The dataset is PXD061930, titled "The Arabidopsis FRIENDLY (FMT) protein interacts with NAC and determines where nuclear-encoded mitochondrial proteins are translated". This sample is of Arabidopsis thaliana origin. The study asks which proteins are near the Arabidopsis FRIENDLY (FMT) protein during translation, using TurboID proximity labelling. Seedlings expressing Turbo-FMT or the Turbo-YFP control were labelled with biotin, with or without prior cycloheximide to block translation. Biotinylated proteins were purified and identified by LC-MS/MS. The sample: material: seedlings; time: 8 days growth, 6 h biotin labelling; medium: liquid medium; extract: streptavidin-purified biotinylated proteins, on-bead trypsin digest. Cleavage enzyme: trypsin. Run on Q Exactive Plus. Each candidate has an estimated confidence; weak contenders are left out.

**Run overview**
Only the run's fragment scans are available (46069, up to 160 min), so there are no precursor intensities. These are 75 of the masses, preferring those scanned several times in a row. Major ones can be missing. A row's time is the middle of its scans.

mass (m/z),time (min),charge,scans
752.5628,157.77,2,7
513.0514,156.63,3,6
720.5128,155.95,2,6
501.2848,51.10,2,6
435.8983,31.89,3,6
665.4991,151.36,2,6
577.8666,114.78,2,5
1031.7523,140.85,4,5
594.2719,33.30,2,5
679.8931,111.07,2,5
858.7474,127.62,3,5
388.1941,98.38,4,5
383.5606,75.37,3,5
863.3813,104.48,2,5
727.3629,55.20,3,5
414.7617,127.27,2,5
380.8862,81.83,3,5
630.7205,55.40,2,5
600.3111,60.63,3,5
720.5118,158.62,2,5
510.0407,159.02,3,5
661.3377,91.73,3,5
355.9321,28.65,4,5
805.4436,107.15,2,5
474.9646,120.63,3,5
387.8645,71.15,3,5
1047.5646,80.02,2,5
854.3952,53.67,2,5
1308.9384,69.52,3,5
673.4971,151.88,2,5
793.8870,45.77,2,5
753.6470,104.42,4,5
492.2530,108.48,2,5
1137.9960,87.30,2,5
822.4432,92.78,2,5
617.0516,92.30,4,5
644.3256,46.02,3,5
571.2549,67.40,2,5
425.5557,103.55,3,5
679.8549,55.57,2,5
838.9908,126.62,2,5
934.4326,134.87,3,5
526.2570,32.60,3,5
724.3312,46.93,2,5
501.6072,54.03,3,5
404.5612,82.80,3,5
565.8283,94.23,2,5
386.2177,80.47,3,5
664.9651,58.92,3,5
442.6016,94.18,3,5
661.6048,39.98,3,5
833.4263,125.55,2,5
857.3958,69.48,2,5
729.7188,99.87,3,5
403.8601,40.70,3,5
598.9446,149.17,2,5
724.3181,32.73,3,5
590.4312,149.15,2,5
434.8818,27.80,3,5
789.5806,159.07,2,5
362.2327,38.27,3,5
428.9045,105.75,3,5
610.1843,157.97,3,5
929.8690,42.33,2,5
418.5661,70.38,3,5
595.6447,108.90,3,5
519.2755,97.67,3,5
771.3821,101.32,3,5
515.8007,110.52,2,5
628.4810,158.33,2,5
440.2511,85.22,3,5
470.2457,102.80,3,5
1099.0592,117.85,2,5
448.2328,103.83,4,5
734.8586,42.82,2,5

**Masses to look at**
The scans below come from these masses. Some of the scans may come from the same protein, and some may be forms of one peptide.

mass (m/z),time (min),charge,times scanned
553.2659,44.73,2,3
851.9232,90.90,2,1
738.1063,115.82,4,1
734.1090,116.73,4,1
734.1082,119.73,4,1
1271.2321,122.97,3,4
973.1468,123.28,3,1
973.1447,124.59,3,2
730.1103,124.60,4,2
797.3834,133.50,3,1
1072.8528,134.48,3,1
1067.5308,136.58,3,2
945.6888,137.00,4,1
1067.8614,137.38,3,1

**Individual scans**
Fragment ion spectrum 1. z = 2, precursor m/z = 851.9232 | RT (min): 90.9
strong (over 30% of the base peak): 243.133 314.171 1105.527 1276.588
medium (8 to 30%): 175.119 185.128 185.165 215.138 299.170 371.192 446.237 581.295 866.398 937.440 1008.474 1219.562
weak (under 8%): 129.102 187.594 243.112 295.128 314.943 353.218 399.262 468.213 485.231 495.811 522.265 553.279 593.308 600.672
Assignments: [(175.119, "y1"), (185.128, "int AL"), (215.138, "a2"), (243.133, "b2"), (314.171, "b3"), (371.192, "int EALG"), (522.265, "y4"), (581.295, "b6-NH3"), (866.398, "y7"), (937.440, "y8"), (1008.474, "y9"), (1105.527, "y10"), (1219.562, "y11"), (1276.588, "y12")]
Best candidate: LEALGNPAASEQFAER
Conf.: 0.99

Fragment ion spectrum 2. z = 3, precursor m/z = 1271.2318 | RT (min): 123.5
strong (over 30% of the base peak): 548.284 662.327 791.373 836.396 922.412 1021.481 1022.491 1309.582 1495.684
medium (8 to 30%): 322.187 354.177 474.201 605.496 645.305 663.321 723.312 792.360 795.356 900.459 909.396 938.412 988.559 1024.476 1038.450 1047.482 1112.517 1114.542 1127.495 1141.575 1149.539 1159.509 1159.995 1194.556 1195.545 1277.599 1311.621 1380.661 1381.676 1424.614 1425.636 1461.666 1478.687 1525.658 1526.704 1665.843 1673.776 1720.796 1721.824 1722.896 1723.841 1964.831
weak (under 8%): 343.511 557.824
Assignments: [(322.187, "y2"), (354.177, "int PQQ"), (474.201, "int PNFD"), (548.284, "y4"), (645.305, "y5-NH3"), (662.327, "y5"), (791.373, "y6"), (795.356, "b8"), (922.412, "y7"), (1021.481, "y8"), (1022.491, "b11"), (1149.539, "y9"), (1277.599, "y10"), (1380.661, "b14"), (1495.684, "b15"), (1720.796, "b17")]
Best candidate: SVPTGSHEGGLPNFDPQQYM(+15.99)QTM(+15.99)QQVMENPEFR
Conf.: 0.99

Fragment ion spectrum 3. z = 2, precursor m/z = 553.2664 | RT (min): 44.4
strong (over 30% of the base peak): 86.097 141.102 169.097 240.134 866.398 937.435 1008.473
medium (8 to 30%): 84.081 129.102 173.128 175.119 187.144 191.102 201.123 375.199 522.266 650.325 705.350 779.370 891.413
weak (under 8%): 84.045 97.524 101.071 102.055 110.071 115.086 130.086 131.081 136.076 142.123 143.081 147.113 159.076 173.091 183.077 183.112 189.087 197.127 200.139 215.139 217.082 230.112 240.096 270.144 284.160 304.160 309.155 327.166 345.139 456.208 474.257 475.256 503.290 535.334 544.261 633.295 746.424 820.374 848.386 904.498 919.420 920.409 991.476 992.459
Relative to scan 1, this peptide measures about 597.31 Da lighter. The peaks in common include that scan's y1, y4, y7, y8 and y9.
Assignments: [(84.045, "immonium E-H2O"), (101.071, "immonium Q"), (102.055, "immonium E"), (115.086, "int AA-CO"), (131.081, "int AS-CO"), (141.102, "a2"), (143.081, "int AA"), (159.076, "int AS"), (169.097, "b2"), (175.119, "y1"), (189.087, "int SE-CO"), (217.082, "int SE"), (230.112, "int AAS"), (240.134, "b3"), (304.160, "y2"), (309.155, "b4-H2O"), (327.166, "b4"), (345.139, "int SEQ"), (375.199, "y3"), (456.208, "b5"), (522.266, "y4"), (544.261, "precursor-H2O++"), (633.295, "y5-NH3"), (650.325, "y5"), (779.370, "y6"), (848.386, "y7-H2O"), (866.398, "y7"), (919.420, "y8-H2O"), (920.409, "y8-NH3"), (937.435, "y8"), (1008.473, "y9")]
Best candidate: PAASEQFAER
Conf.: 0.99

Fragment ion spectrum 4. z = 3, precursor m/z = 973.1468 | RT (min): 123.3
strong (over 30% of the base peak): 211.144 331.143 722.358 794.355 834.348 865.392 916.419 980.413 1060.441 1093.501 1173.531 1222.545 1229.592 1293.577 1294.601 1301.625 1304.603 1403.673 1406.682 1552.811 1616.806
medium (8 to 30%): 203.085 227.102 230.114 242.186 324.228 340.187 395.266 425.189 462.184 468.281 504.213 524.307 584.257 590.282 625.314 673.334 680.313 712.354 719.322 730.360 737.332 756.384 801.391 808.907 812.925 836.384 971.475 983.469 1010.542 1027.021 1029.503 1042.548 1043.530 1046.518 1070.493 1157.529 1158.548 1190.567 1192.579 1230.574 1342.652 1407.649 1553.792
Assignments: [(203.085, "b2"), (211.144, "int PI"), (227.102, "int PE"), (242.186, "int LK"), (324.228, "int PIL"), (331.143, "b3"), (340.187, "int PEL"), (395.266, "int PILA"), (425.189, "y3"), (462.184, "b4"), (468.281, "int PELK"), (504.213, "int MKED"), (524.307, "int PILAE"), (590.282, "b5"), (673.334, "y7-CH4SO"), (680.313, "y6"), (719.322, "b6"), (730.360, "y8-CH4SO"), (737.332, "y7"), (756.384, "b13++"), (794.355, "y8"), (801.391, "y9-CH4SO"), (808.907, "y16++"), (812.925, "b14++"), (834.348, "b7"), (865.392, "y9"), (916.419, "y10-CH4SO"), (980.413, "y10"), (1010.542, "y20-CH4SO++"), (1027.021, "b18++"), (1029.503, "y11-CH4SO"), (1042.548, "y20++"), (1060.441, "b9"), (1093.501, "y11"), (1158.548, "y12-CH4SO"), (1173.531, "b10"), (1222.545, "y12"), (1229.592, "y13-CH4SO"), (1293.577, "y13"), (1301.625, "b11"), (1552.811, "y16-CH4SO"), (1616.806, "y16")]
Best candidate: MAQMKEDPELKPILAEIDAGGPSAMM(+15.99)K
Conf.: 0.50
Lower-ranked matches: MAQMKEDPELKPILAEIDAGGPSAM(+15.99)MK [0.50]
Localization is not certain.

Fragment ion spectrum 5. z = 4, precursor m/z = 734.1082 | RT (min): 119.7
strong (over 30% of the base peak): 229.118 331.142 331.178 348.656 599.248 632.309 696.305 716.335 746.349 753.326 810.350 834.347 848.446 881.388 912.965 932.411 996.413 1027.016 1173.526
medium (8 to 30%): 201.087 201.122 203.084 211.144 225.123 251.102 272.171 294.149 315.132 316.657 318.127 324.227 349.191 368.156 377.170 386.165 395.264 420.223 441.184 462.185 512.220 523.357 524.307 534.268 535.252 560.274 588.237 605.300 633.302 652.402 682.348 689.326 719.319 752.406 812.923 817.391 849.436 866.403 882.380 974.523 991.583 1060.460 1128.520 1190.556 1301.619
Assignments: [(201.087, "int AE"), (201.122, "int ID-CO"), (203.084, "b2"), (211.144, "int PI"), (229.118, "int ID"), (294.149, "y2"), (316.657, "y6-CH4SO++"), (324.227, "int PIL"), (331.142, "b3"), (348.656, "y6++"), (368.156, "y7-H2O++"), (377.170, "y7++"), (395.264, "int PILA"), (441.184, "y3"), (462.185, "b4"), (512.220, "y4"), (524.307, "int PILAE"), (535.252, "y5-CH4SO"), (599.248, "y5"), (632.309, "y6-CH4SO"), (689.326, "y7-CH4SO"), (696.305, "y6"), (719.319, "b6"), (746.349, "y8-CH4SO"), (753.326, "y7"), (810.350, "y8"), (812.923, "b14++"), (817.391, "y9-CH4SO"), (834.347, "b7"), (848.446, "b15++"), (881.388, "y9"), (912.965, "b16++"), (932.411, "y10-CH4SO"), (996.413, "y10"), (1027.016, "b18++"), (1173.526, "b10"), (1301.619, "b11")]
Best candidate: MAQMKEDPELKPILAEIDAGGPSAM(+15.99)M(+15.99)K
Conf.: 0.99

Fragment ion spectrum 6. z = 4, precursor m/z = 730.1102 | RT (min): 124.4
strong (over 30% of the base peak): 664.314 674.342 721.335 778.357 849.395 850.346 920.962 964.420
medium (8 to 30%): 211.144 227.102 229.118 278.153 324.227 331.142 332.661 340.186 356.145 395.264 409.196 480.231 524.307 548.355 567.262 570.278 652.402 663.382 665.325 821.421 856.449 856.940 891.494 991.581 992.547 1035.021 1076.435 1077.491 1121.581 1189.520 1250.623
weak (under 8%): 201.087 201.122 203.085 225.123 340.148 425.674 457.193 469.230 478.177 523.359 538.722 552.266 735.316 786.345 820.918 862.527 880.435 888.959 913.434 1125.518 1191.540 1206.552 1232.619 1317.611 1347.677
Against scan 5, the neutral mass is about 15.99 Da lighter. Recurring here: scan 5's b2 and b3. Moved by the same mass: scan 5's y2 to 278.153.
Assignments: [(201.087, "int AE"), (201.122, "int ID-CO"), (203.085, "b2"), (211.144, "int PI"), (227.102, "int PE"), (229.118, "int ID"), (278.153, "y2"), (324.227, "int PIL"), (331.142, "b3"), (332.661, "y6++"), (340.186, "int PEL"), (395.264, "int PILA"), (409.196, "y3"), (425.674, "b7++"), (478.177, "b4"), (480.231, "y4"), (524.307, "int PILAE"), (538.722, "b9++"), (567.262, "y5"), (664.314, "y6"), (721.335, "y7"), (735.316, "b6"), (778.357, "y8"), (786.345, "b7-CH4SO"), (820.918, "b14++"), (821.421, "b14++ isotope"), (849.395, "y9"), (850.346, "b7"), (920.962, "b16++"), (964.420, "y10"), (1035.021, "b18++"), (1076.435, "b9"), (1125.518, "b10-CH4SO"), (1189.520, "b10"), (1206.552, "y12"), (1317.611, "b11")]
Best candidate: MAQM(+15.99)KEDPELKPILAEIDAGGPSAMMK
Conf.: 0.95

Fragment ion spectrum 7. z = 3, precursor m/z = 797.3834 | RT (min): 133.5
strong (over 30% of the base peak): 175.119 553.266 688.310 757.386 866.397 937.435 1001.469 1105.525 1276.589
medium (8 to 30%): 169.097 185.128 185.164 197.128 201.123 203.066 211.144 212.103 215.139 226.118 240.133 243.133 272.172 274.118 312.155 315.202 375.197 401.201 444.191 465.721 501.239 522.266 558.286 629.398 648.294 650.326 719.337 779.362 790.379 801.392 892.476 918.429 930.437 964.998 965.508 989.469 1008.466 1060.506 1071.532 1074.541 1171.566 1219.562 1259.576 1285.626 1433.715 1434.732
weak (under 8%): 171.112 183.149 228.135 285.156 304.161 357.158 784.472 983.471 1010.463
Relative to scan 1, the neutral mass is about 687.30 Da heavier. The peaks in common include scan 1's y1, y4, y7, y8, y9, y10, y11 and y12. Moved by the same mass: that scan's b2 to 930.437 (b8 here), b3 to 1001.469 (b9 here).
Assignments: [(169.097, "int PA"), (171.112, "int LG"), (175.119, "y1"), (185.128, "int AL"), (212.103, "int NP"), (215.139, "int LE-CO"), (226.118, "b2"), (240.133, "int PAA"), (243.133, "int LE"), (285.156, "int LGN"), (304.161, "y2"), (357.158, "b3"), (375.197, "y3"), (444.191, "b4"), (522.266, "y4"), (553.266, "y10++"), (558.286, "int PFLEA"), (650.326, "y5"), (688.310, "b6"), (779.362, "y6"), (801.392, "b7"), (866.397, "y7"), (930.437, "b8"), (937.435, "y8"), (983.471, "b9-H2O"), (1001.469, "b9"), (1008.466, "y9"), (1105.525, "y10"), (1219.562, "y11"), (1276.589, "y12"), (1285.626, "b12")]
Best candidate: PQMSPFLEALGNPAASEQFAER
Conf.: 0.99

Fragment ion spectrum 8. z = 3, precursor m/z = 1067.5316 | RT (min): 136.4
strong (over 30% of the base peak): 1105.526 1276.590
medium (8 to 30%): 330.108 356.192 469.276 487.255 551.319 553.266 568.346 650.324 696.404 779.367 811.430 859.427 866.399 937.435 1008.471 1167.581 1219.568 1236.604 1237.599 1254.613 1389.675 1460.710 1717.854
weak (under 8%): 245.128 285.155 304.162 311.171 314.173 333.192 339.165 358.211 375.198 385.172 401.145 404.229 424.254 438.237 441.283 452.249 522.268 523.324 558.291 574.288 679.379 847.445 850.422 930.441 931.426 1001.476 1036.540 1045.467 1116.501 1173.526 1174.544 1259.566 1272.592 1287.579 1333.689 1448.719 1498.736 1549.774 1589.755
Relative to scan 7, this peptide measures about 810.44 Da heavier. The peaks in common include scan 7's y6, y7, y8, y9, y10, y10++, y11 and y12. Moved by the same mass: scan 7's b2 to 1036.540 (b10 here), b3 to 1167.581 (b11 here), b4 to 1254.613 (b12 here), b6 to 1498.736 (b14 here).
Assignments: [(245.128, "int PF"), (285.155, "b3"), (304.162, "y2"), (314.173, "int LEA"), (339.165, "b4-NH3"), (356.192, "b4"), (358.211, "int PFL"), (375.198, "y3"), (441.283, "a5"), (452.249, "b5-NH3"), (469.276, "b5"), (487.255, "int PFLE"), (522.268, "y4"), (551.319, "b6-NH3"), (553.266, "y10++"), (558.291, "int PFLEA"), (568.346, "b6"), (650.324, "y5"), (679.379, "b7-NH3"), (696.404, "b7"), (779.367, "y6"), (811.430, "b8"), (866.399, "y7"), (937.435, "y8"), (1008.471, "y9"), (1036.540, "b10"), (1105.526, "y10"), (1167.581, "b11"), (1219.568, "y11"), (1236.604, "b12-H2O"), (1237.599, "b12-H2O isotope"), (1254.613, "b12"), (1259.566, "y12-NH3"), (1276.590, "y12"), (1389.675, "y13"), (1460.710, "y14"), (1498.736, "b14"), (1589.755, "y15")]
Best candidate: LGNALVQDPQMSPFLEALGNPAASEQFAER
Conf.: 0.99

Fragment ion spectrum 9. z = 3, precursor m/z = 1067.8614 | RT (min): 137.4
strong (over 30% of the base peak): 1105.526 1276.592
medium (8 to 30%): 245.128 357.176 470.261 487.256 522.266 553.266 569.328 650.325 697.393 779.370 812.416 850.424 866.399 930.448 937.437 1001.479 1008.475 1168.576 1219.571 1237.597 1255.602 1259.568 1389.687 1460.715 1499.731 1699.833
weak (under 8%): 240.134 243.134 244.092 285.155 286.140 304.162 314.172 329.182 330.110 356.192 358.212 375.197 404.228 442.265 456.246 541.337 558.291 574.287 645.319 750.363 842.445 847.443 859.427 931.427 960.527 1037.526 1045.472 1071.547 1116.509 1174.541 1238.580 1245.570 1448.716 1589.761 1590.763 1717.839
Compared with scan 8, the neutral mass is about 0.99 Da heavier. The peaks in common include scan 8's y9, y10, y10++, y11, y12, y13, y14 and y15. Moved by the same mass: scan 8's b3 to 286.140, b4 to 357.176, b5 to 470.261, b6 to 569.328, b7 to 697.393.
Assignments: [(240.134, "int PAA"), (243.134, "int LE"), (244.092, "int QD"), (245.128, "int PF"), (285.155, "int LGN"), (286.140, "b3"), (304.162, "y2"), (314.172, "int LEA"), (329.182, "a4"), (356.192, "int ALGN"), (357.176, "b4"), (358.212, "int PFL"), (375.197, "y3"), (442.265, "a5"), (456.246, "int LVQD"), (470.261, "b5"), (487.256, "int PFLE"), (522.266, "y4"), (541.337, "a6"), (553.266, "y10++"), (558.291, "int PFLEA"), (569.328, "b6"), (650.325, "y5"), (697.393, "b7"), (779.370, "y6"), (812.416, "b8"), (866.399, "y7"), (937.437, "y8"), (1008.475, "y9"), (1037.526, "b10"), (1105.526, "y10"), (1168.576, "b11"), (1219.571, "y11"), (1237.597, "b12-H2O"), (1238.580, "b12-NH3"), (1255.602, "b12"), (1259.568, "y12-NH3"), (1276.592, "y12"), (1389.687, "y13"), (1460.715, "y14"), (1499.731, "b14"), (1589.761, "y15"), (1590.763, "y15 isotope")]
Best candidate: LGN(+0.98)ALVQDPQMSPFLEALGNPAASEQFAER
Conf.: 0.85
Lower-ranked matches: other [0.15]

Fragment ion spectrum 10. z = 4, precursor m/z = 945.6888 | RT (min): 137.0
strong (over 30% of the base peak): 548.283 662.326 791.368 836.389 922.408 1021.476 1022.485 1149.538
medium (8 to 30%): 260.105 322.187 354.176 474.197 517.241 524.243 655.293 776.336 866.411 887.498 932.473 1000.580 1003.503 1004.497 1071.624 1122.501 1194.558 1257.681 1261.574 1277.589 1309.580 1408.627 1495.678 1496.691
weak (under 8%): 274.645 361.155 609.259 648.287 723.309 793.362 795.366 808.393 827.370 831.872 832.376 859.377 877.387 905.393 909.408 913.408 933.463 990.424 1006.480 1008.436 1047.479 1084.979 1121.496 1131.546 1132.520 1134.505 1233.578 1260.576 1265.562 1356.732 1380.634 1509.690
Against scan 2, this peptide measures about 31.95 Da lighter. Recurring here: scan 2's y2, y4, y5, y6, y7, y8, y9 and y10.
Assignments: [(260.105, "int MQ"), (274.645, "y4++"), (322.187, "y2"), (354.176, "int PQQ"), (361.155, "int MQT"), (474.197, "int PNFD"), (517.241, "int PQQY"), (548.283, "y4"), (609.259, "int PTGSHE"), (662.326, "y5"), (776.336, "int PQQYMQ"), (791.368, "y6"), (795.366, "b8"), (905.393, "y7-NH3"), (909.408, "b10"), (922.408, "y7"), (1004.497, "b11-H2O"), (1006.480, "b19++"), (1021.476, "y8"), (1022.485, "b11"), (1131.546, "y9-H2O"), (1132.520, "y29+++"), (1134.505, "y18-NH3++"), (1149.538, "y9"), (1233.578, "b13"), (1260.576, "y10-NH3"), (1261.574, "y10-NH3 isotope"), (1265.562, "y20-NH3++"), (1277.589, "y10"), (1380.634, "b14"), (1408.627, "y11"), (1495.678, "b15"), (1496.691, "b15 isotope"), (1509.690, "y12")]
Best candidate: SVPTGSHEGGLPNFDPQQYMQTMQQVMENPEFR
Conf.: 0.90

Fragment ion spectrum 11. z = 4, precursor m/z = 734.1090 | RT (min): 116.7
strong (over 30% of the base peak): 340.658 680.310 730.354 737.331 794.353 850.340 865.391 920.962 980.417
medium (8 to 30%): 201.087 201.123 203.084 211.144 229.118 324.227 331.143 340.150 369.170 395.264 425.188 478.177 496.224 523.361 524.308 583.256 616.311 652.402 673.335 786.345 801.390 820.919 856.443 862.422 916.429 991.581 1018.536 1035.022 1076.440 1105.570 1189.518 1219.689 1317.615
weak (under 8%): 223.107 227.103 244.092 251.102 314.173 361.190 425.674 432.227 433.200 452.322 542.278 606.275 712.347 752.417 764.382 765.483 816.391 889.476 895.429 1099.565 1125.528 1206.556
Against scan 6, this peptide measures about 16.00 Da heavier. The peaks in common include that scan's b7, b7++, b9, b10, b11, b14++, b16++ and b18++. Shifted by that mass, divided by the ion's charge: that scan's y3 to 425.188, y4 to 496.224, y5 to 583.256, y6 to 680.310, y6++ to 340.658.
Assignments: [(201.087, "int AE"), (201.123, "int ID-CO"), (203.084, "b2"), (211.144, "int PI"), (227.103, "int PE"), (229.118, "int ID"), (244.092, "int DAG"), (314.173, "int LAE"), (324.227, "int PIL"), (331.143, "b3"), (340.658, "y6++"), (361.190, "y3-CH4SO"), (369.170, "y7++"), (395.264, "int PILA"), (425.188, "y3"), (425.674, "b7++"), (432.227, "y4-CH4SO"), (433.200, "y9++"), (452.322, "int LKPI"), (478.177, "b4"), (496.224, "y4"), (524.308, "int PILAE"), (542.278, "b5-CH4SO"), (583.256, "y5"), (606.275, "b5"), (616.311, "y6-CH4SO"), (673.335, "y7-CH4SO"), (680.310, "y6"), (730.354, "y8-CH4SO"), (737.331, "y7"), (764.382, "b13++"), (786.345, "b7-CH4SO"), (794.353, "y8"), (801.390, "y9-CH4SO"), (820.919, "b14++"), (850.340, "b7"), (856.443, "b15++"), (865.391, "y9"), (920.962, "b16++"), (980.417, "y10"), (1035.022, "b18++"), (1076.440, "b9"), (1125.528, "b10-CH4SO"), (1189.518, "b10"), (1317.615, "b11")]
Best candidate: MAQM(+15.99)KEDPELKPILAEIDAGGPSAMM(+15.99)K
Conf.: 0.60
Lower-ranked matches: MAQM(+15.99)KEDPELKPILAEIDAGGPSAM(+15.99)MK [0.35]
Localization is not certain.

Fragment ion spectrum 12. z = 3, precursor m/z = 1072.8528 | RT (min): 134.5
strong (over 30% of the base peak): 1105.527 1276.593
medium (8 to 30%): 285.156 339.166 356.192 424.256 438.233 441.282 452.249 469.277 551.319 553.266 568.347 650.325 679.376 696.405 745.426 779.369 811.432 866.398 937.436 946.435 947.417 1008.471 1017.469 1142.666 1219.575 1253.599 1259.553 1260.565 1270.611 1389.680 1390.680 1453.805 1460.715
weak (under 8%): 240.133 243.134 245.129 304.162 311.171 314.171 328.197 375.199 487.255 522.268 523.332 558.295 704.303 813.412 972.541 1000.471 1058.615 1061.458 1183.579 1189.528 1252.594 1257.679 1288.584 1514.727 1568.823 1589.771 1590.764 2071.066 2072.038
Against scan 8, this peptide measures about 15.96 Da heavier. The peaks in common include that scan's y8, y9, y10, y10++, y11, y12, y13 and y14. Moved by the same mass: scan 8's b14 to 1514.727.
Assignments: [(240.133, "int PAA"), (243.134, "int LE"), (245.129, "int PF"), (285.156, "b3"), (304.162, "y2"), (314.171, "int LEA"), (328.197, "a4"), (339.166, "b4-NH3"), (356.192, "b4"), (375.199, "y3"), (441.282, "a5"), (452.249, "b5-NH3"), (469.277, "b5"), (487.255, "int PFLE"), (522.268, "y4"), (551.319, "b6-NH3"), (553.266, "y10++"), (558.295, "int PFLEA"), (568.347, "b6"), (650.325, "y5"), (679.376, "b7-NH3"), (696.405, "b7"), (779.369, "y6"), (811.432, "b8"), (866.398, "y7"), (937.436, "y8"), (1008.471, "y9"), (1105.527, "y10"), (1183.579, "b11"), (1219.575, "y11"), (1252.594, "b12-H2O"), (1253.599, "b12-H2O isotope"), (1270.611, "b12"), (1276.593, "y12"), (1389.680, "y13"), (1390.680, "y13 isotope"), (1460.715, "y14"), (1514.727, "b14")]
Best candidate: LGNALVQDPQM(+15.99)SPFLEALGNPAASEQFAER
Conf.: 0.90

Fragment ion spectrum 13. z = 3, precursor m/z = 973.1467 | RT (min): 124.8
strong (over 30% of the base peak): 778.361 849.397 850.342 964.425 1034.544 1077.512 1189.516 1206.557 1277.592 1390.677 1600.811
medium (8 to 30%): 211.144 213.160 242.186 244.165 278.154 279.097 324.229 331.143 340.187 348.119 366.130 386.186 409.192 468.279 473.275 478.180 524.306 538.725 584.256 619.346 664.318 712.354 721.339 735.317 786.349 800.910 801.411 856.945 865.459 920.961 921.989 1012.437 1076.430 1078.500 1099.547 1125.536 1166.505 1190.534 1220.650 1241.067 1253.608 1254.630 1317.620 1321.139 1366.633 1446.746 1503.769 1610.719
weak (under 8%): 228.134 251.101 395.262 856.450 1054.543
The same neutral mass as scan 6, in a different charge state and at about the same time. Shared peaks include scan 6's y2, y3, y6, y7, y8, y9, y10 and y12.
Assignments: [(211.144, "int PI"), (242.186, "int LK"), (278.154, "y2"), (324.229, "int PIL"), (331.143, "b3"), (340.187, "int PEL"), (409.192, "y3"), (468.279, "int PELK"), (478.180, "b4"), (524.306, "int PILAE"), (538.725, "b9++"), (664.318, "y6"), (721.339, "y7"), (735.317, "b6"), (778.361, "y8"), (786.349, "b7-CH4SO"), (800.910, "y16++"), (849.397, "y9"), (850.342, "b7"), (856.450, "b15++"), (856.945, "b15++ isotope"), (920.961, "b16++"), (964.425, "y10"), (1012.437, "b9-CH4SO"), (1034.544, "y20++"), (1076.430, "b9"), (1077.512, "y11"), (1189.516, "b10"), (1206.557, "y12"), (1277.592, "y13"), (1317.620, "b11"), (1390.677, "y14"), (1503.769, "y15"), (1600.811, "y16")]
Best candidate: MAQM(+15.99)KEDPELKPILAEIDAGGPSAMMK
Conf.: 0.95

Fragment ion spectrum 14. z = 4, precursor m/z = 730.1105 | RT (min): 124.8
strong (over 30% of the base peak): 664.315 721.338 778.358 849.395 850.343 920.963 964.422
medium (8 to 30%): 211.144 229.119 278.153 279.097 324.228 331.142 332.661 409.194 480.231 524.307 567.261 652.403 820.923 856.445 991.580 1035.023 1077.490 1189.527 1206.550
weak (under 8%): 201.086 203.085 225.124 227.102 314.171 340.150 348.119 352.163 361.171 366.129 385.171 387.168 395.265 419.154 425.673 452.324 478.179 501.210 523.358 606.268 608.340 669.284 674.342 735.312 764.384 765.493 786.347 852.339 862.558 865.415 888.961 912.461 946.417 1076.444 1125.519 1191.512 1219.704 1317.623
The same precursor as scan 6 and at about the same time. The peaks in common include that scan's y5, y6, y6++, y7, y8, y9, y10 and y12.
Assignments: [(201.086, "int AE"), (203.085, "b2"), (211.144, "int PI"), (227.102, "int PE"), (229.119, "int ID"), (278.153, "y2"), (314.171, "int LAE"), (324.228, "int PIL"), (331.142, "b3"), (332.661, "y6++"), (352.163, "y7-H2O++"), (361.171, "y7++"), (387.168, "int PSAM"), (395.265, "int PILA"), (409.194, "y3"), (425.673, "b7++"), (452.324, "int LKPI"), (478.179, "b4"), (480.231, "y4"), (524.307, "int PILAE"), (567.261, "y5"), (606.268, "b5"), (664.315, "y6"), (721.338, "y7"), (735.312, "b6"), (764.384, "b13++"), (778.358, "y8"), (786.347, "b7-CH4SO"), (820.923, "b14++"), (849.395, "y9"), (850.343, "b7"), (856.445, "b15++"), (920.963, "b16++"), (946.417, "y10-H2O"), (964.422, "y10"), (1035.023, "b18++"), (1076.444, "b9"), (1125.519, "b10-CH4SO"), (1189.527, "b10"), (1206.550, "y12"), (1317.623, "b11")]
Best candidate: MAQM(+15.99)KEDPELKPILAEIDAGGPSAMMK
Conf.: 0.95

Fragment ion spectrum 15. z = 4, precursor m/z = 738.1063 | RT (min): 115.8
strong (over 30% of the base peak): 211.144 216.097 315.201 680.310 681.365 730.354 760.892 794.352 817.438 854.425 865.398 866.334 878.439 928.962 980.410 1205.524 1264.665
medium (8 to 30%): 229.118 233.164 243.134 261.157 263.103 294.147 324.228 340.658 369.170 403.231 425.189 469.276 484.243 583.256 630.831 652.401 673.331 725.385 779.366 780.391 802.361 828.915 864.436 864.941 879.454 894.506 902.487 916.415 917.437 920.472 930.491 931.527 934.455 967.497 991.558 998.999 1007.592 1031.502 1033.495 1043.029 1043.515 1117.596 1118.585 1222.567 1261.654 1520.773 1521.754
Assignments: [(294.147, "y2"), (324.228, "int PIL"), (340.658, "y6++"), (369.170, "y7++"), (425.189, "y3"), (583.256, "y5"), (673.331, "y7-CH4SO"), (680.310, "y6"), (730.354, "y8-CH4SO"), (794.352, "y8"), (828.915, "b14++"), (864.436, "b15++"), (864.941, "b15++ isotope"), (865.398, "y9"), (866.334, "b7"), (916.415, "y10-CH4SO"), (920.472, "y18-H2O++"), (928.962, "b16++"), (980.410, "y10"), (1043.029, "b18++"), (1205.524, "b10"), (1222.567, "y12")]
Best candidate: MAQM(+31.99)KEDPELKPILAEIDAGGPSAMM(+15.99)K
Conf.: 0.50
Lower-ranked matches: M(+31.99)AQMKEDPELKPILAEIDAGGPSAMM(+15.99)K [0.30]; M(+31.99)AQMKEDPELKPILAEIDAGGPSAM(+15.99)MK [0.05]; other [0.15]
Localization is not certain.

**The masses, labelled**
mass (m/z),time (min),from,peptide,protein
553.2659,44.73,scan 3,PAASEQFAER,AKR2B
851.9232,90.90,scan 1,LEALGNPAASEQFAER,AKR2B
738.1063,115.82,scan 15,MAQM(+31.99)KEDPELKPILAEIDAGGPSAMM(+15.99)K (site uncertain),AKR2B
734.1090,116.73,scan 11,MAQM(+15.99)KEDPELKPILAEIDAGGPSAMM(+15.99)K (site uncertain),AKR2B
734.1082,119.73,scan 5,MAQMKEDPELKPILAEIDAGGPSAM(+15.99)M(+15.99)K,AKR2B
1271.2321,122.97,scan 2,SVPTGSHEGGLPNFDPQQYM(+15.99)QTM(+15.99)QQVMENPEFR,AKR2B
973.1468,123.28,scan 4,MAQMKEDPELKPILAEIDAGGPSAMM(+15.99)K (site uncertain),AKR2B
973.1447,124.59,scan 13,MAQM(+15.99)KEDPELKPILAEIDAGGPSAMMK,AKR2B
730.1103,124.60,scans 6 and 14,MAQM(+15.99)KEDPELKPILAEIDAGGPSAMMK,AKR2B
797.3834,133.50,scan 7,PQMSPFLEALGNPAASEQFAER,AKR2B
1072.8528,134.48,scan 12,LGNALVQDPQM(+15.99)SPFLEALGNPAASEQFAER,AKR2B
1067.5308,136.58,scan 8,LGNALVQDPQMSPFLEALGNPAASEQFAER,AKR2B
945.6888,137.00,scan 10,SVPTGSHEGGLPNFDPQQYMQTMQQVMENPEFR,AKR2B
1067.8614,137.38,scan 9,LGN(+0.98)ALVQDPQMSPFLEALGNPAASEQFAER,AKR2B

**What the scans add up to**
- Scans 1, 2, 3, 4, 5, 6, 7, 8, 9, 10, 11, 12, 13, 14 and 15: 6 peptides of Ankyrin repeat domain-containing protein 2B (AKR2B, Q29Q26). These scans cover residues 88-120 and 126-182 of its 344 residues.